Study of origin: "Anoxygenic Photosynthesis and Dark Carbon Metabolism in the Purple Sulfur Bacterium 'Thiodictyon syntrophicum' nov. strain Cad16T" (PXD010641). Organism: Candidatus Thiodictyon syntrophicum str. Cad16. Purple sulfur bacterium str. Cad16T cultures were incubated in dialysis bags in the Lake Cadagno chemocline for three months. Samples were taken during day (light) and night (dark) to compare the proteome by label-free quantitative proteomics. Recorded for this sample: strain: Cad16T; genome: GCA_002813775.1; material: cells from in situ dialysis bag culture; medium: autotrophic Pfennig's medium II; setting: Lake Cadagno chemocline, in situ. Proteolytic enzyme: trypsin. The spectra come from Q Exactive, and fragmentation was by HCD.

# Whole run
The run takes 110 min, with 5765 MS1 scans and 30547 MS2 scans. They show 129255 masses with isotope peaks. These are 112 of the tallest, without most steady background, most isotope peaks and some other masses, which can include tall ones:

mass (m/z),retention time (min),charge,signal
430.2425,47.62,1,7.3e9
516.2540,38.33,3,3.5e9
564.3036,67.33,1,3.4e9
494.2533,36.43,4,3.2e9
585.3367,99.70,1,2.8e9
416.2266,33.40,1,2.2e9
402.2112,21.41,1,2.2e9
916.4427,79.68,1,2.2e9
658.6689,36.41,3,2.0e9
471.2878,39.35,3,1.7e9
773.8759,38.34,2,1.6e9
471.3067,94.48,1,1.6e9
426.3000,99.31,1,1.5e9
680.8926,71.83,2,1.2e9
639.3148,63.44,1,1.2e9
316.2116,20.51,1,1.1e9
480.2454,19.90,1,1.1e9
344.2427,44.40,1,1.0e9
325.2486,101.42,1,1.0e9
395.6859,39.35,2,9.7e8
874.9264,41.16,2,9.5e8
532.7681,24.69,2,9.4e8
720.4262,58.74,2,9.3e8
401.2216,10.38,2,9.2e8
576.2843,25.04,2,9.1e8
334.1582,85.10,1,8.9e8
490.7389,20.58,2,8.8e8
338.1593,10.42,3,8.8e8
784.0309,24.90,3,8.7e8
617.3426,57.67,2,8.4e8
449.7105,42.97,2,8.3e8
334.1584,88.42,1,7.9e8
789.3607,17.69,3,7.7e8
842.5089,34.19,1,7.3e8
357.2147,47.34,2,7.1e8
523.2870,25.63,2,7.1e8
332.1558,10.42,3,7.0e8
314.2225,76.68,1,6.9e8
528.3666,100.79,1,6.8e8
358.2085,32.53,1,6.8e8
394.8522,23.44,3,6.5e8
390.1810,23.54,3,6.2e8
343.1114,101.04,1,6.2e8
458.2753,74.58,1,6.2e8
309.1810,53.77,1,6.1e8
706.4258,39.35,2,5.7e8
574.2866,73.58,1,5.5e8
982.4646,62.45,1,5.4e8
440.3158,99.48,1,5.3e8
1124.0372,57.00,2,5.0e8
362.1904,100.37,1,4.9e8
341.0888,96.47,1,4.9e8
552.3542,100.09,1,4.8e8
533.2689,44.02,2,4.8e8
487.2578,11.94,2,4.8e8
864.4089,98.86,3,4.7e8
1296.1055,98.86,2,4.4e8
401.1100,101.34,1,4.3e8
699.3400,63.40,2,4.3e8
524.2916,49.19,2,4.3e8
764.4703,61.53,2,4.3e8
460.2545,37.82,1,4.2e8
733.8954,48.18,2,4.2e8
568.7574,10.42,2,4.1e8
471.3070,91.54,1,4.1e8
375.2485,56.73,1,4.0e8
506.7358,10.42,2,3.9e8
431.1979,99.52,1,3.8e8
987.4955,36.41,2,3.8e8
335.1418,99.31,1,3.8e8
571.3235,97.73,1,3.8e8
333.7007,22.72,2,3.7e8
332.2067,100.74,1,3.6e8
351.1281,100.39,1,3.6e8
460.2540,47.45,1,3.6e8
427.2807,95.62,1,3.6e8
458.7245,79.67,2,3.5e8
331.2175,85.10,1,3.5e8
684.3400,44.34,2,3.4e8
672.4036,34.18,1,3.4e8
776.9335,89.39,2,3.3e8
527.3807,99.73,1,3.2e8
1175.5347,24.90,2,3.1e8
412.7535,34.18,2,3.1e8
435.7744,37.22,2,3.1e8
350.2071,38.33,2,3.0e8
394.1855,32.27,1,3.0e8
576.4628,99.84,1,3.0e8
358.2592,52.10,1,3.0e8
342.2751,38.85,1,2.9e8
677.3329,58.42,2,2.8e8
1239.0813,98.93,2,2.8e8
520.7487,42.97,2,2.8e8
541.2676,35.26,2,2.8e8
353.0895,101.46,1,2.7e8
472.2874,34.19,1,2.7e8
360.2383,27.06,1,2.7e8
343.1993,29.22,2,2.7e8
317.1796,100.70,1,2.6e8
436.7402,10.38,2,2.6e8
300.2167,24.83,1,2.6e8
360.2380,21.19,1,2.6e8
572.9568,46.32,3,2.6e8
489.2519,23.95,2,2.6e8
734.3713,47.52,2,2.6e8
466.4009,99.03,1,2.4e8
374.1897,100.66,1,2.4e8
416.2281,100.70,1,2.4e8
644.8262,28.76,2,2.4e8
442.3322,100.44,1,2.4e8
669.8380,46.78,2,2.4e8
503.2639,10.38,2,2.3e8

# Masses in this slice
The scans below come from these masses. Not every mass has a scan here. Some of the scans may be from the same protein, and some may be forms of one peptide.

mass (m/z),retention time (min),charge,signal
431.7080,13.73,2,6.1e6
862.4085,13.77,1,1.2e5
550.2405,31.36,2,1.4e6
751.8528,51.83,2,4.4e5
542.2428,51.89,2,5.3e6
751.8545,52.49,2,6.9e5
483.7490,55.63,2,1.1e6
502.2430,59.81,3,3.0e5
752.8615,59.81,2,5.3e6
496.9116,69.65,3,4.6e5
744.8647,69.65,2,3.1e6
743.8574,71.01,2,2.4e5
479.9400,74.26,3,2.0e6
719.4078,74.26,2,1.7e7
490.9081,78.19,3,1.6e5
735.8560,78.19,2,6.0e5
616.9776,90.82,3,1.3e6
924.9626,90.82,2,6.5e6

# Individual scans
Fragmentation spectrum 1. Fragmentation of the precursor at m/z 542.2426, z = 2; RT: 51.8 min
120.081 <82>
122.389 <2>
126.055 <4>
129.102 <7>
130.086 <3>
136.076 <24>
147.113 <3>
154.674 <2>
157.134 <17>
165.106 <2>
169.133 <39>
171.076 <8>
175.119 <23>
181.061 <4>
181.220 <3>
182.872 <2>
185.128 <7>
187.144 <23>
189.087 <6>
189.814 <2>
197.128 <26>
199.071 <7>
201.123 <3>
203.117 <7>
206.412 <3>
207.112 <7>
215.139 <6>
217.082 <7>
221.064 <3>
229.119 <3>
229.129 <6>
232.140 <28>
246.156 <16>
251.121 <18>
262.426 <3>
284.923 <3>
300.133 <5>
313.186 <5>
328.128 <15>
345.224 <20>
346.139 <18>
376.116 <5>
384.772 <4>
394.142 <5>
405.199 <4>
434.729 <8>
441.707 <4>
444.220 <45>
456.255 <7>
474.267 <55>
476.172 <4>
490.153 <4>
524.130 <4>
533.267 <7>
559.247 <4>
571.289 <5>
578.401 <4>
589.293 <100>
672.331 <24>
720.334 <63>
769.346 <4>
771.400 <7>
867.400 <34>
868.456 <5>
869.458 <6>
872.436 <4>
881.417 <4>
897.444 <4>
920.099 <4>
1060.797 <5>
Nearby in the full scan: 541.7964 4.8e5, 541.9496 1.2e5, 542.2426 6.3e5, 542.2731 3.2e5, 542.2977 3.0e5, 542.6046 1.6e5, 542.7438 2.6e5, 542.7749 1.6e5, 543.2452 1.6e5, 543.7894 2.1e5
First choice: ESFMDEVAR (prob. 99%)
From: FMN-binding glutamate synthase family protein (THSYN_04270, A0A2K8U3U2, Candidatus Thiodictyon)
Identified fragments:
ion	m/z
imm(F)	120.08
y1	175.12
a2	189.09
b2-H2O	199.07
EV-CO internal	201.12
b2	217.08
EV internal	229.12
y2-NH3	229.13
y2	246.16
y3	345.22
b3-H2O	346.14
MDE internal	376.12
FMD internal	394.14
y4-H2O	456.26
y4	474.27
y5-H2O	571.29
y5	589.29
y6	720.33
y7	867.40

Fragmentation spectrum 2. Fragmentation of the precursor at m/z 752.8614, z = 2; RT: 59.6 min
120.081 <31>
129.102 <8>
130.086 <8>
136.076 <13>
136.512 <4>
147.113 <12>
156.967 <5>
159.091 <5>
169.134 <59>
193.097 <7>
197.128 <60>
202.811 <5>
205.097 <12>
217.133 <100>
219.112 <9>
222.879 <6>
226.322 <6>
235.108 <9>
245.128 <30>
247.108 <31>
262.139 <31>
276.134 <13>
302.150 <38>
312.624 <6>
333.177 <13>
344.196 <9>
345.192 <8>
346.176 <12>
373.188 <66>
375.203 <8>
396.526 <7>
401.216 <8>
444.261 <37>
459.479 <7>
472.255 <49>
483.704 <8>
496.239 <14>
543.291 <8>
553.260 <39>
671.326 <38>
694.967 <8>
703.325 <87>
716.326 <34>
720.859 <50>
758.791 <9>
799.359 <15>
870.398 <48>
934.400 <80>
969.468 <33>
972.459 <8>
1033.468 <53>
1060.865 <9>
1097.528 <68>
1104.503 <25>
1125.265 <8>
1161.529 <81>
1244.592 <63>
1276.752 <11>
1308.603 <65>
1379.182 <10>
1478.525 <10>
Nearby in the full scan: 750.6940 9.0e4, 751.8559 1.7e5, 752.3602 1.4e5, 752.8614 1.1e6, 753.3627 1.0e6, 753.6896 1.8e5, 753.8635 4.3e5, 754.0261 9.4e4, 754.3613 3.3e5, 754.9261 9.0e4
First choice: VPFGAVAM(ox)YGYADK (prob. 99%)
From: FMN-binding glutamate synthase family protein (THSYN_04270, A0A2K8U3U2, Candidatus Thiodictyon)
Identified fragments:
ion	m/z
imm(F)	120.08
y1-H2O	129.10
y1-NH3	130.09
imm(Y)	136.08
y1	147.11
a2	169.13
b2	197.13
FG internal	205.10
PF-CO internal	217.13
YA internal	235.11
PF internal	245.13
y2	262.14
FGA internal	276.13
PFG internal	302.15
y3	333.18
b3	344.20
PFGA internal	373.19
FGAV internal	375.20
b4	401.22
a5	444.26
b5	472.26
y4	496.24
PFGAVA internal	543.29
y5	553.26
y13-CH4SO^2	671.33
y13^2	703.33
y6	716.33
prec-CH4SO^2	720.86
y7-CH4SO	799.36
y8-CH4SO	870.40
y8	934.40
y9-CH4SO	969.47
y9	1033.47
y11-CH4SO	1097.53
y10	1104.50
y11	1161.53
y12-CH4SO	1244.59
y12	1308.60

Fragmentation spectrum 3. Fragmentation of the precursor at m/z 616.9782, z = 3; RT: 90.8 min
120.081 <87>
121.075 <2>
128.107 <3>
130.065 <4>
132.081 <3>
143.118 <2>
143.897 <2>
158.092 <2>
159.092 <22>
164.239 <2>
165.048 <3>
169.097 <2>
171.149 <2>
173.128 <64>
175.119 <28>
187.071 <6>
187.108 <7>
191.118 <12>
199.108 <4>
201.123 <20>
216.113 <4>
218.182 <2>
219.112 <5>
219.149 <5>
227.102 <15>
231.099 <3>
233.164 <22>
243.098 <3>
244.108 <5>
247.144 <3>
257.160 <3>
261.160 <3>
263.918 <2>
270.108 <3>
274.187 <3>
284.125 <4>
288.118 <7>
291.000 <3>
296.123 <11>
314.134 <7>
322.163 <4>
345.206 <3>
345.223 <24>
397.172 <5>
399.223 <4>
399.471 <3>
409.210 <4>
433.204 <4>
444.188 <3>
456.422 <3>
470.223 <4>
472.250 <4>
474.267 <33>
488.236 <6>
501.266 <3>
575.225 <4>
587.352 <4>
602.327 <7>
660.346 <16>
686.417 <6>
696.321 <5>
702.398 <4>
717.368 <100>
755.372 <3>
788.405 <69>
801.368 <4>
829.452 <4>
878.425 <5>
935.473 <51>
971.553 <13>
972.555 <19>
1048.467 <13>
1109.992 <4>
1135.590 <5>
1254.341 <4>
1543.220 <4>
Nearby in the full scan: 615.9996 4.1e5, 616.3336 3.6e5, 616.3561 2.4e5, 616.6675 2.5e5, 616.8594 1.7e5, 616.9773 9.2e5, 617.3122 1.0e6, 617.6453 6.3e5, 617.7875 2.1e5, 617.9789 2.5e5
First choice: SIGETPESIFAGWEAVR (prob. 99%)
From: FMN-binding glutamate synthase family protein (THSYN_04270, A0A2K8U3U2, Candidatus Thiodictyon)
Identified fragments:
ion	m/z
imm(F)	120.08
y1-NH3	158.09
imm(W)	159.09
a2	173.13
y1	175.12
GE internal	187.07
FA-CO internal	191.12
TP internal	199.11
b2	201.12
GW-CO internal	216.11
FA internal	219.11
PE internal	227.10
ET internal	231.10
IF-CO internal	233.16
GW internal	244.11
y2-NH3	257.16
IF internal	261.16
GET-H2O internal	270.11
y2	274.19
GET internal	288.12
PES-H2O internal	296.12
PES internal	314.13
y5-NH3^2	322.16
y3	345.22
AGWE internal	444.19
b5-H2O	470.22
y4	474.27
b5	488.24
y5	660.35
b7-H2O	696.32
y6	717.37
y7	788.41
b8	801.37
y8	935.47
y10	1135.59

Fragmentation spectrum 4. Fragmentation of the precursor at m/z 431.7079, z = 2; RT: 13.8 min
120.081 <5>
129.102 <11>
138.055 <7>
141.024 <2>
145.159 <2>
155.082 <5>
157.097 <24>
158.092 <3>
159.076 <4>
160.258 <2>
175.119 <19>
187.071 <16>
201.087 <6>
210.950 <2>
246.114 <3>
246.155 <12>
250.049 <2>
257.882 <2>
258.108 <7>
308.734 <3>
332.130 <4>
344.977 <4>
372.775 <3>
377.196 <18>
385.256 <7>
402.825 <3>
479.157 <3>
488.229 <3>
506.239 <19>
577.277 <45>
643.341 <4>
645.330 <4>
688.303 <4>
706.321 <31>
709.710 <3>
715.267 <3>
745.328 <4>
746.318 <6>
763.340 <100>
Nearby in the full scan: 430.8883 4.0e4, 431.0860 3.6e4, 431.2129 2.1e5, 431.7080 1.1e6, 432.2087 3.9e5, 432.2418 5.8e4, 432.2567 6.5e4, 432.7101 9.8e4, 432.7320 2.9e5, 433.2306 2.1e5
First choice: VGEAEMAR (prob. 99%)
From: FMN-binding glutamate synthase family protein (THSYN_04270, A0A2K8U3U2, Candidatus Thiodictyon)
Identified fragments:
ion	m/z
a2	129.10
b2	157.10
y1-NH3	158.09
GE-CO internal	159.08
y1	175.12
GE internal	187.07
EA internal	201.09
y2	246.16
GEA internal	258.11
AEM internal	332.13
y3	377.20
y4-H2O	488.23
y4	506.24
y5	577.28
b7	688.30
y6	706.32
y7-H2O	745.33
y7-NH3	746.32
y7	763.34

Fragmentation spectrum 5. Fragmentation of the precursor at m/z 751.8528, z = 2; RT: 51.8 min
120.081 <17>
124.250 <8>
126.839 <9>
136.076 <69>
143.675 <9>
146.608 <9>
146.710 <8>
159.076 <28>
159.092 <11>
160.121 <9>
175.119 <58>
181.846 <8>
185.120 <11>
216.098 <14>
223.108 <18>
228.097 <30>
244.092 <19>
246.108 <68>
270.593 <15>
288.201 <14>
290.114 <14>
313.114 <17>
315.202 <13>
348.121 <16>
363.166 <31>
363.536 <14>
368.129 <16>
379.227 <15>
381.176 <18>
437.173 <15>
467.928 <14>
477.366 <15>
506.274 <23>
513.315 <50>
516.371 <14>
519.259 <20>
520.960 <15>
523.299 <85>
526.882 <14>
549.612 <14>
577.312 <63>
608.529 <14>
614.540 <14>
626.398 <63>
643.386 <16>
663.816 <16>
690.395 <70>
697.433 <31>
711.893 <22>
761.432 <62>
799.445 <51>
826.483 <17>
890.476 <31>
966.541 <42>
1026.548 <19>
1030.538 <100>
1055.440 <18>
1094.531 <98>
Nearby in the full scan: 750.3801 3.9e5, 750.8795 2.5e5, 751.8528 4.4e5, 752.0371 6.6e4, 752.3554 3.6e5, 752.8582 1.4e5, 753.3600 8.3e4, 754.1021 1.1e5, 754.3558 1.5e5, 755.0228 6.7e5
First choice: TGSYGM(ox)EALAM(ox)AIR (prob. 99%)
From: FMN-binding glutamate synthase family protein (THSYN_04270, A0A2K8U3U2, Candidatus Thiodictyon)
Identified fragments:
ion	m/z
imm(Y)	136.08
b2	159.08
y1	175.12
b3-H2O	228.10
b3	246.11
y2	288.20
AM(ox)A internal	290.11
M(ox)EA internal	348.12
YGM(ox) internal	368.13
y4	506.27
y5-CH4SO	513.32
y9^2	519.26
y5	577.31
y6-CH4SO	626.40
y12-H2O^2	663.82
y6	690.40
y7-CH4SO	697.43
y7	761.43
y8	890.48
y10-CH4SO	1030.54
y10	1094.53

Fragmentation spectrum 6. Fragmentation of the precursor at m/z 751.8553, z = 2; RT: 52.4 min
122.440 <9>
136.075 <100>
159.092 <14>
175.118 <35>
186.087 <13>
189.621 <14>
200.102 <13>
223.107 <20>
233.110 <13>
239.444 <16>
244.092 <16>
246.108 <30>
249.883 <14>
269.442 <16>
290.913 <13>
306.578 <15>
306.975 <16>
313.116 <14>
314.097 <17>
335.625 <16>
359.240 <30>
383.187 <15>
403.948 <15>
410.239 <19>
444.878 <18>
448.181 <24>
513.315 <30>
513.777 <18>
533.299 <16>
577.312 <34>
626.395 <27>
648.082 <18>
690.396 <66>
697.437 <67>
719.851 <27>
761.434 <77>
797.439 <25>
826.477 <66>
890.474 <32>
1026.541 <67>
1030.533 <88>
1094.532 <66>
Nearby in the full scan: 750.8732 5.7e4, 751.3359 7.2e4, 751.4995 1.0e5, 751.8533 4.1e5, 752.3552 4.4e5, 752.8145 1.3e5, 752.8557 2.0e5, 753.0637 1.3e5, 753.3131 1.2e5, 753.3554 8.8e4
The same precursor as scan 5. The peaks in common include scan 5's b3, y1, y5, y6, y7, y8 and y10.
First choice: TGSYGM(ox)EALAM(ox)AIR (prob. 99%)
From: FMN-binding glutamate synthase family protein (THSYN_04270, A0A2K8U3U2, Candidatus Thiodictyon)
Identified fragments:
ion	m/z
imm(Y)	136.08
y1	175.12
b3	246.11
y3	359.24
b5-H2O	448.18
y5-CH4SO	513.32
y5	577.31
y6-CH4SO	626.40
y6	690.40
y7-CH4SO	697.44
prec-CH4SO^2	719.85
y7	761.43
y8-CH4SO	826.48
y8	890.47
y10-CH4SO	1030.53
y10	1094.53

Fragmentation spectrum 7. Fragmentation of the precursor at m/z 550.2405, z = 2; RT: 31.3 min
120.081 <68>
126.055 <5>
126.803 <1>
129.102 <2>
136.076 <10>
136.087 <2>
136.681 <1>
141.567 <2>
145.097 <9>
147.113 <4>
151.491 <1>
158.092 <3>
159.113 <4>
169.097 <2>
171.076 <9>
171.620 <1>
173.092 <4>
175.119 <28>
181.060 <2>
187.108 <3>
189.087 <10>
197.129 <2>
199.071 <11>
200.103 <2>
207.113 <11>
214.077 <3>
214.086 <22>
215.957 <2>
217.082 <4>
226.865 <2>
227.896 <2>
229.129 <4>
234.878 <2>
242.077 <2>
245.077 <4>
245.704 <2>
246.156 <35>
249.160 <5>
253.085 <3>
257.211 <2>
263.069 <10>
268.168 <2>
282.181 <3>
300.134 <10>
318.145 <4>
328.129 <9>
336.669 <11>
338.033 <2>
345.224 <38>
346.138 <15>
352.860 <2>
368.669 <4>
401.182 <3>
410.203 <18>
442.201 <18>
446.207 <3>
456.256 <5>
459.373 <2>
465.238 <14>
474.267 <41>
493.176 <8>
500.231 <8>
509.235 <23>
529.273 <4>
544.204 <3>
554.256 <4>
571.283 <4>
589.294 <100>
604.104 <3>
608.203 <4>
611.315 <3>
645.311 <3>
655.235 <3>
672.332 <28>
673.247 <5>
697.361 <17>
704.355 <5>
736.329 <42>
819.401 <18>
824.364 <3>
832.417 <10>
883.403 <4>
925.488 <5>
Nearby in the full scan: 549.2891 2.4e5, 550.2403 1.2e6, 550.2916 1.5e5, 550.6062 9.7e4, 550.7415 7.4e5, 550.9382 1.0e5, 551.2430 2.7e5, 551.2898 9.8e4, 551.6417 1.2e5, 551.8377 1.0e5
Compared with scan 1, this peptide measures about 16.00 Da heavier. Shared peaks include scan 1's b2, y1, y2, y3, y4 and y5. Moved by the same mass: scan 1's y6 to 736.33, y7 to 883.40.
First choice: ESFM(ox)DEVAR (prob. 99%)
From: FMN-binding glutamate synthase family protein (THSYN_04270, A0A2K8U3U2, Candidatus Thiodictyon)
Identified fragments:
ion	m/z
imm(F)	120.08
y1-NH3	158.09
y1	175.12
a2	189.09
b2-H2O	199.07
b2	217.08
y2-NH3	229.13
DE internal	245.08
y2	246.16
M(ox)D internal	263.07
y6-CH4SO^2	336.67
y3	345.22
b3-H2O	346.14
y6^2	368.67
y7-CH4SO^2	410.20
y7^2	442.20
y4-H2O	456.26
y4	474.27
b4-H2O	493.18
y5-H2O	571.28
y5	589.29
b5-H2O	608.20
y6-CH4SO	672.33
y6	736.33
y7-CH4SO	819.40
y7	883.40

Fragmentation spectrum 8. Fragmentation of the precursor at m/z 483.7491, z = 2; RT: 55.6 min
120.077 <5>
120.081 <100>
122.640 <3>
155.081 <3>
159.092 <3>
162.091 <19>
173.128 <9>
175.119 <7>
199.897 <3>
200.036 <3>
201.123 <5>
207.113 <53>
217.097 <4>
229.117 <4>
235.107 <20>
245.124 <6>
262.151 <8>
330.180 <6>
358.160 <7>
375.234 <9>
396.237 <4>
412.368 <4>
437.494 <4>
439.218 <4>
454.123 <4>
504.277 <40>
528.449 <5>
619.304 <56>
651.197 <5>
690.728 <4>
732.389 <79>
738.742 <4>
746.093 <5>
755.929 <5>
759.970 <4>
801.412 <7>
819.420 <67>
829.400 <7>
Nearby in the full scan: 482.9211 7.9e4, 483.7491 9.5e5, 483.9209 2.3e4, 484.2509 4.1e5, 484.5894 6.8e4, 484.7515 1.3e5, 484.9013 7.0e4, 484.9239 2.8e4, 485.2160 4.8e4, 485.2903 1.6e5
First choice: FSLDEISR (prob. 99%)
From: FMN-binding glutamate synthase family protein (THSYN_04270, A0A2K8U3U2, Candidatus Thiodictyon)
Identified fragments:
ion	m/z
imm(F)	120.08
SL-CO internal	173.13
y1	175.12
SL internal	201.12
a2	207.11
b2-H2O	217.10
LD internal	229.12
b2	235.11
y2-NH3	245.12
y2	262.15
b3-H2O	330.18
LDE internal	358.16
y3	375.23
y4	504.28
y5	619.30
y6	732.39
y7-H2O	801.41
y7	819.42

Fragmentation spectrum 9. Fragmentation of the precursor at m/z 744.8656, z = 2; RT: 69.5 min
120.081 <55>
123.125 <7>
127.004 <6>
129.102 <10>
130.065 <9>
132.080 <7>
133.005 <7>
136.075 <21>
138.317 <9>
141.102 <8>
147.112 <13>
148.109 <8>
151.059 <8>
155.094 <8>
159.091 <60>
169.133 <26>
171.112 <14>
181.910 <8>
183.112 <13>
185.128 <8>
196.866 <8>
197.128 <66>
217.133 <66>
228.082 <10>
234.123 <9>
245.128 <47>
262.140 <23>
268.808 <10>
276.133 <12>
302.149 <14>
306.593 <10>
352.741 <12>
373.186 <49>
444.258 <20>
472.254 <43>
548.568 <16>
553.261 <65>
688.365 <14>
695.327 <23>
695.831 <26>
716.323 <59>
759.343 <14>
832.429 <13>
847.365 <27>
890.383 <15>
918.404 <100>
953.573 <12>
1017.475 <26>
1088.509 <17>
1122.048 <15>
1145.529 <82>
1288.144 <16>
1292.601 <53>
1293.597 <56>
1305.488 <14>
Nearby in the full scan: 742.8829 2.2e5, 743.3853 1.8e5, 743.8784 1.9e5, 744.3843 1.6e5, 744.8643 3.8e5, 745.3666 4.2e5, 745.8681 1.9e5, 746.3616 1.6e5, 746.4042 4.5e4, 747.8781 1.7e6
Relative to scan 2, the neutral mass is about 15.99 Da lighter. The peaks in common include that scan's b2, b5, y1, y2, y5 and y6. Shifted by that mass: scan 2's y8 to 918.40, y9 to 1017.48, y10 to 1088.51, y11 to 1145.53, y12 to 1292.60.
First choice: VPFGAVAMYGYADK (prob. 99%)
From: FMN-binding glutamate synthase family protein (THSYN_04270, A0A2K8U3U2, Candidatus Thiodictyon)
Identified fragments:
ion	m/z
imm(F)	120.08
y1-H2O	129.10
imm(Y)	136.08
y1	147.11
a2	169.13
AV internal	171.11
b2	197.13
PF-CO internal	217.13
PF internal	245.13
y2	262.14
FGA internal	276.13
PFG internal	302.15
PFGA internal	373.19
a5	444.26
b5	472.25
y5	553.26
y13^2	695.33
y13^2+i	695.83
y6	716.32
y7	847.37
y8	918.40
y9	1017.48
y10	1088.51
y11	1145.53
y12	1292.60
y12+i	1293.60

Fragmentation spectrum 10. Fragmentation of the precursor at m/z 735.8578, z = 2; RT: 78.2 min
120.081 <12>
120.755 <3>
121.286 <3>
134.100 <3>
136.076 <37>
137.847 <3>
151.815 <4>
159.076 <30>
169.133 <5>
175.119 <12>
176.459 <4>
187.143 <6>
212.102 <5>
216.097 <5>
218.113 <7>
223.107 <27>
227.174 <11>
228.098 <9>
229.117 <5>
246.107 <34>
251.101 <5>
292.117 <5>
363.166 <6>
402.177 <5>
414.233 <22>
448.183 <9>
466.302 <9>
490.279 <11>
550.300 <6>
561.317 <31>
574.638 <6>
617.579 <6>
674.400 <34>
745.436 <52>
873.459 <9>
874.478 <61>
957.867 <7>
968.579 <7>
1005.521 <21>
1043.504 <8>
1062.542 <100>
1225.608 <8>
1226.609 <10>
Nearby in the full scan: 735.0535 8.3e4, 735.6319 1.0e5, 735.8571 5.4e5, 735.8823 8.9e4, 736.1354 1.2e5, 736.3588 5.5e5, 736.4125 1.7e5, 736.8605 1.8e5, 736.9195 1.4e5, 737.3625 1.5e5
Against scan 5, this peptide measures about 31.99 Da lighter. The peaks in common include scan 5's b2, b3 and y1. Moved by the same mass: scan 5's y10 to 1062.54.
First choice: TGSYGMEALAMAIR (prob. 99%)
From: FMN-binding glutamate synthase family protein (THSYN_04270, A0A2K8U3U2, Candidatus Thiodictyon)
Identified fragments:
ion	m/z
imm(Y)	136.08
b2	159.08
y1	175.12
a3	218.11
SY-CO internal	223.11
b3-H2O	228.10
b3	246.11
SY internal	251.10
b5-H2O	448.18
y4	490.28
y5	561.32
y6	674.40
y7	745.44
y8	874.48
y9	1005.52
y10	1062.54
y11	1225.61
y11+i	1226.61

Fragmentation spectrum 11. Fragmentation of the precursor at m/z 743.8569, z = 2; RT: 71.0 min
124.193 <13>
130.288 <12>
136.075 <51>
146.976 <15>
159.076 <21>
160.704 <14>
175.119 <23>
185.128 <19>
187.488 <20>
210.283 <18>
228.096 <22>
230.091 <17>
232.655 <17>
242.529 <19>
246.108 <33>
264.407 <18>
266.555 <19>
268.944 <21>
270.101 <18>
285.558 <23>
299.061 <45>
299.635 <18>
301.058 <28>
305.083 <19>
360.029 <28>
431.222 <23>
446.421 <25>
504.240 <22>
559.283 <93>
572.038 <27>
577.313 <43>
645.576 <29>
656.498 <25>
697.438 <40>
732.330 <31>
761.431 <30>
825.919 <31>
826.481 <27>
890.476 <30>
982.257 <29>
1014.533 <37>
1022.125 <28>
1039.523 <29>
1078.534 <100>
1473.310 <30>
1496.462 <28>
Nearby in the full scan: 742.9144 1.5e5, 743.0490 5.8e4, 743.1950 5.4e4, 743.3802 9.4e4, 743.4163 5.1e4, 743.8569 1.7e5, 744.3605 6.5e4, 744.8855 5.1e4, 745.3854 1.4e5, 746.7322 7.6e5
Relative to scan 5, this peptide measures about 15.99 Da lighter. The peaks in common include that scan's b2, b3, y1, y5, y7 and y8. Moved by the same mass: that scan's y10 to 1078.53.
First choice: TGSYGMEALAM(ox)AIR (prob. 99%)
From: FMN-binding glutamate synthase family protein (THSYN_04270, A0A2K8U3U2, Candidatus Thiodictyon)
Identified fragments:
ion	m/z
imm(Y)	136.08
b2	159.08
y1	175.12
b3-H2O	228.10
b3	246.11
y5	577.31
y7-CH4SO	697.44
y7	761.43
y8-CH4SO	826.48
y8	890.48
y10-CH4SO	1014.53
y10	1078.53

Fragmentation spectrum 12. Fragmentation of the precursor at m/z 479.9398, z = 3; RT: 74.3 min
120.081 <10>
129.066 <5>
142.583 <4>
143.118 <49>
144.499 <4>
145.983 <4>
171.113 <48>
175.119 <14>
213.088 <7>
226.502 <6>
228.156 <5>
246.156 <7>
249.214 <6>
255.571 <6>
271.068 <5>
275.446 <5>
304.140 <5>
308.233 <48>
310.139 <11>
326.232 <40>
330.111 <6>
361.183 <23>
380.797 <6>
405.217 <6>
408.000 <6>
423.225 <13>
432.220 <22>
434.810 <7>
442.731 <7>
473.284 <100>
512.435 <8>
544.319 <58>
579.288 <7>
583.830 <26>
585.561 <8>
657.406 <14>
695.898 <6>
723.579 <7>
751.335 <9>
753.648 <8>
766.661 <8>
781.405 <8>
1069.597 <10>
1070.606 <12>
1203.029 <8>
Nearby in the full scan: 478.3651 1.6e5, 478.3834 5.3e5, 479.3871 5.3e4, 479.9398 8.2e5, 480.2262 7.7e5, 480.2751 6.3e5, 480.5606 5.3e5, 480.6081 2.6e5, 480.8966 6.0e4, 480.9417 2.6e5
First choice: GITPPDISLAGGLAR (prob. 99%)
From: FMN-binding glutamate synthase family protein (THSYN_04270, A0A2K8U3U2, Candidatus Thiodictyon)
Identified fragments:
ion	m/z
AG internal	129.07
a2	143.12
b2	171.11
y1	175.12
PD internal	213.09
y2	246.16
PPD internal	310.14
PPDI internal	423.23
y5	473.28
y6	544.32
y12^2	583.83
y7	657.41
b8	781.41
y11	1069.60
y11+i	1070.61
Likely co-fragmented peptide: DTMQLVGDFAGER, charge 3, m/z 480.23; its peaks: y3 361.18, y4 432.22, y5 579.29, y7 751.34

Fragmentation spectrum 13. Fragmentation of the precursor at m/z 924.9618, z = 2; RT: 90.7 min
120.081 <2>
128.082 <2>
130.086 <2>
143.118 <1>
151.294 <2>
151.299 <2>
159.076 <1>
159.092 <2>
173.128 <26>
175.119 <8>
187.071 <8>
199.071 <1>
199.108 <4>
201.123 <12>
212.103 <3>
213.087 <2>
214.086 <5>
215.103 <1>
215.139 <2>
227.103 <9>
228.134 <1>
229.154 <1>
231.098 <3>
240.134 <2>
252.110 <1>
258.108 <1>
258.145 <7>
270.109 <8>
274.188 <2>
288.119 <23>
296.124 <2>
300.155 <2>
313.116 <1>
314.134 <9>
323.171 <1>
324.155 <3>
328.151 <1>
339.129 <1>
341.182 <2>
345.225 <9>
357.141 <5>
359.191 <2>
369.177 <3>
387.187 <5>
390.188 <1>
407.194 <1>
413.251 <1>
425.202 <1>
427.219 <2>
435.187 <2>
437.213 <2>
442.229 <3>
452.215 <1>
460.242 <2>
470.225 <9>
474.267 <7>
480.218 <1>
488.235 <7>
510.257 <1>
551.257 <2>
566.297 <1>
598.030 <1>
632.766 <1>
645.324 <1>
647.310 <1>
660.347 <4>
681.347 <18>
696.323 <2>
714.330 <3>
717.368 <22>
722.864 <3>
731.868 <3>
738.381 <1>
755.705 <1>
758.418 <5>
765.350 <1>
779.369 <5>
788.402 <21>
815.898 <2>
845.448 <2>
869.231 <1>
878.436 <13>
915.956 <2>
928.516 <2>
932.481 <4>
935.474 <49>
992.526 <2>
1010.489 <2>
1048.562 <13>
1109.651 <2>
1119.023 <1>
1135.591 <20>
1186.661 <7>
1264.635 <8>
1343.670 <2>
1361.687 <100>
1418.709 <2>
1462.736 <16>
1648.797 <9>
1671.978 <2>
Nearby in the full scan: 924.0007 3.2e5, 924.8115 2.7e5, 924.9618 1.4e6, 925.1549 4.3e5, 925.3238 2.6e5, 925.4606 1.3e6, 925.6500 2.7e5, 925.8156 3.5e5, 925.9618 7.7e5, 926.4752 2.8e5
The same neutral mass as scan 3, at another charge and at about the same time. The peaks in common include scan 3's y2, y3, y4, y5, y6, y7, y8 and y10.
First choice: SIGETPESIFAGWEAVR (prob. 99%)
From: FMN-binding glutamate synthase family protein (THSYN_04270, A0A2K8U3U2, Candidatus Thiodictyon)
Identified fragments:
ion	m/z
imm(F)	120.08
GE-CO internal	159.08
imm(W)	159.09
a2	173.13
y1	175.12
GE internal	187.07
TP internal	199.11
b2	201.12
ET-H2O internal	213.09
PE internal	227.10
ET internal	231.10
b3-H2O	240.13
b3	258.15
GET-H2O internal	270.11
y2	274.19
GET internal	288.12
PES-H2O internal	296.12
IGE internal	300.16
PES internal	314.13
ETP internal	328.15
y3	345.23
a4	359.19
b4-H2O	369.18
b4	387.19
PESI internal	427.22
a5	460.24
b5-H2O	470.23
y4	474.27
b5	488.24
PESIFA internal	645.32
y5	660.35
y12^2	681.35
b7-H2O	696.32
b7	714.33
y6	717.37
y13-H2O^2	722.86
y13^2	731.87
y7	788.40
y15-H2O^2	815.90
prec-H2O^2	915.96
y8	935.47
y9	1048.56
y10	1135.59
y11	1264.64
y12-H2O	1343.67
y12	1361.69
y13	1462.74
y15	1648.80

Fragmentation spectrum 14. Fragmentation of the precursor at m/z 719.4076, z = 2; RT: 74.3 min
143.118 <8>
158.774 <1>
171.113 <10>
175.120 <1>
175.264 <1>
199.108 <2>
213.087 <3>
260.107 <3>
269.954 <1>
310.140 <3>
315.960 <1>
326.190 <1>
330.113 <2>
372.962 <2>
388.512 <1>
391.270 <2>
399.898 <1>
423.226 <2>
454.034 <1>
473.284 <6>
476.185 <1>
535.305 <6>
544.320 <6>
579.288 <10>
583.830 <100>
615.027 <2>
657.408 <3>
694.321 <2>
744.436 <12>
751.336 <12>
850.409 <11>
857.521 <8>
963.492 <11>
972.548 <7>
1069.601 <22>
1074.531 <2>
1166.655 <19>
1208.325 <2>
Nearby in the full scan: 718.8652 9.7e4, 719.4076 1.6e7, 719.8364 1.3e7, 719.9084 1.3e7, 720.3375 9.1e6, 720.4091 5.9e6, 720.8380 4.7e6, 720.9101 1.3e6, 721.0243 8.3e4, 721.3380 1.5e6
Same neutral mass as scan 12, in a different charge state and at about the same time. The peaks in common include that scan's b2, y1, y5, y6, y7, y11 and y12^2.
First choice: GITPPDISLAGGLAR (prob. 99%)
From: FMN-binding glutamate synthase family protein (THSYN_04270, A0A2K8U3U2, Candidatus Thiodictyon)
Identified fragments:
ion	m/z
a2	143.12
b2	171.11
y1	175.12
TP internal	199.11
PD internal	213.09
PPD internal	310.14
PPDI internal	423.23
y5	473.28
y11^2	535.31
y6	544.32
y12^2	583.83
y7	657.41
y8	744.44
y9	857.52
y10	972.55
y11	1069.60
y12	1166.66
Likely co-fragmented peptide: DTMQLVGDFAGER, charge 2, m/z 719.84; its peaks: b4 476.19, y5 579.29, y6 694.32, y7 751.34, y8 850.41, y9 963.49

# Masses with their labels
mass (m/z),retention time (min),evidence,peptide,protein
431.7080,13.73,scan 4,VGEAEMAR,FMN-binding glutamate synthase family protein (A0A2K8U3U2)
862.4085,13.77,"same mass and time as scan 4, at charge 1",VGEAEMAR,FMN-binding glutamate synthase family protein (A0A2K8U3U2)
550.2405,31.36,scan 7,ESFM(ox)DEVAR,FMN-binding glutamate synthase family protein (A0A2K8U3U2)
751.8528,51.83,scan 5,TGSYGM(ox)EALAM(ox)AIR,FMN-binding glutamate synthase family protein (A0A2K8U3U2)
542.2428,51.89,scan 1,ESFMDEVAR,FMN-binding glutamate synthase family protein (A0A2K8U3U2)
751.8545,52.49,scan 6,TGSYGM(ox)EALAM(ox)AIR,FMN-binding glutamate synthase family protein (A0A2K8U3U2)
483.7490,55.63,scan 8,FSLDEISR,FMN-binding glutamate synthase family protein (A0A2K8U3U2)
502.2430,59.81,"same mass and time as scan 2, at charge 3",VPFGAVAM(ox)YGYADK,FMN-binding glutamate synthase family protein (A0A2K8U3U2)
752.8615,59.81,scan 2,VPFGAVAM(ox)YGYADK,FMN-binding glutamate synthase family protein (A0A2K8U3U2)
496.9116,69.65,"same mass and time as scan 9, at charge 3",VPFGAVAMYGYADK,FMN-binding glutamate synthase family protein (A0A2K8U3U2)
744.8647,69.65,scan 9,VPFGAVAMYGYADK,FMN-binding glutamate synthase family protein (A0A2K8U3U2)
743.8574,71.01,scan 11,TGSYGMEALAM(ox)AIR,FMN-binding glutamate synthase family protein (A0A2K8U3U2)
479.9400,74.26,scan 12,GITPPDISLAGGLAR,FMN-binding glutamate synthase family protein (A0A2K8U3U2)
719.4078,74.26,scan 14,GITPPDISLAGGLAR,FMN-binding glutamate synthase family protein (A0A2K8U3U2)
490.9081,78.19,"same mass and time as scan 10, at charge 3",TGSYGMEALAMAIR,FMN-binding glutamate synthase family protein (A0A2K8U3U2)
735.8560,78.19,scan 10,TGSYGMEALAMAIR,FMN-binding glutamate synthase family protein (A0A2K8U3U2)
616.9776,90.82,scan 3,SIGETPESIFAGWEAVR,FMN-binding glutamate synthase family protein (A0A2K8U3U2)
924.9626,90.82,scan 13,SIGETPESIFAGWEAVR,FMN-binding glutamate synthase family protein (A0A2K8U3U2)

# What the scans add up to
- Scans 1, 2, 3, 4, 5, 6, 7, 8, 9, 10, 11, 12, 13 and 14: 7 peptides of FMN-binding glutamate synthase family protein (THSYN_04270, A0A2K8U3U2, Candidatus Thiodictyon). These scans cover residues 292-300, 313-326, 378-392, 451-467, 470-491 and 506-513 of its 546 residues.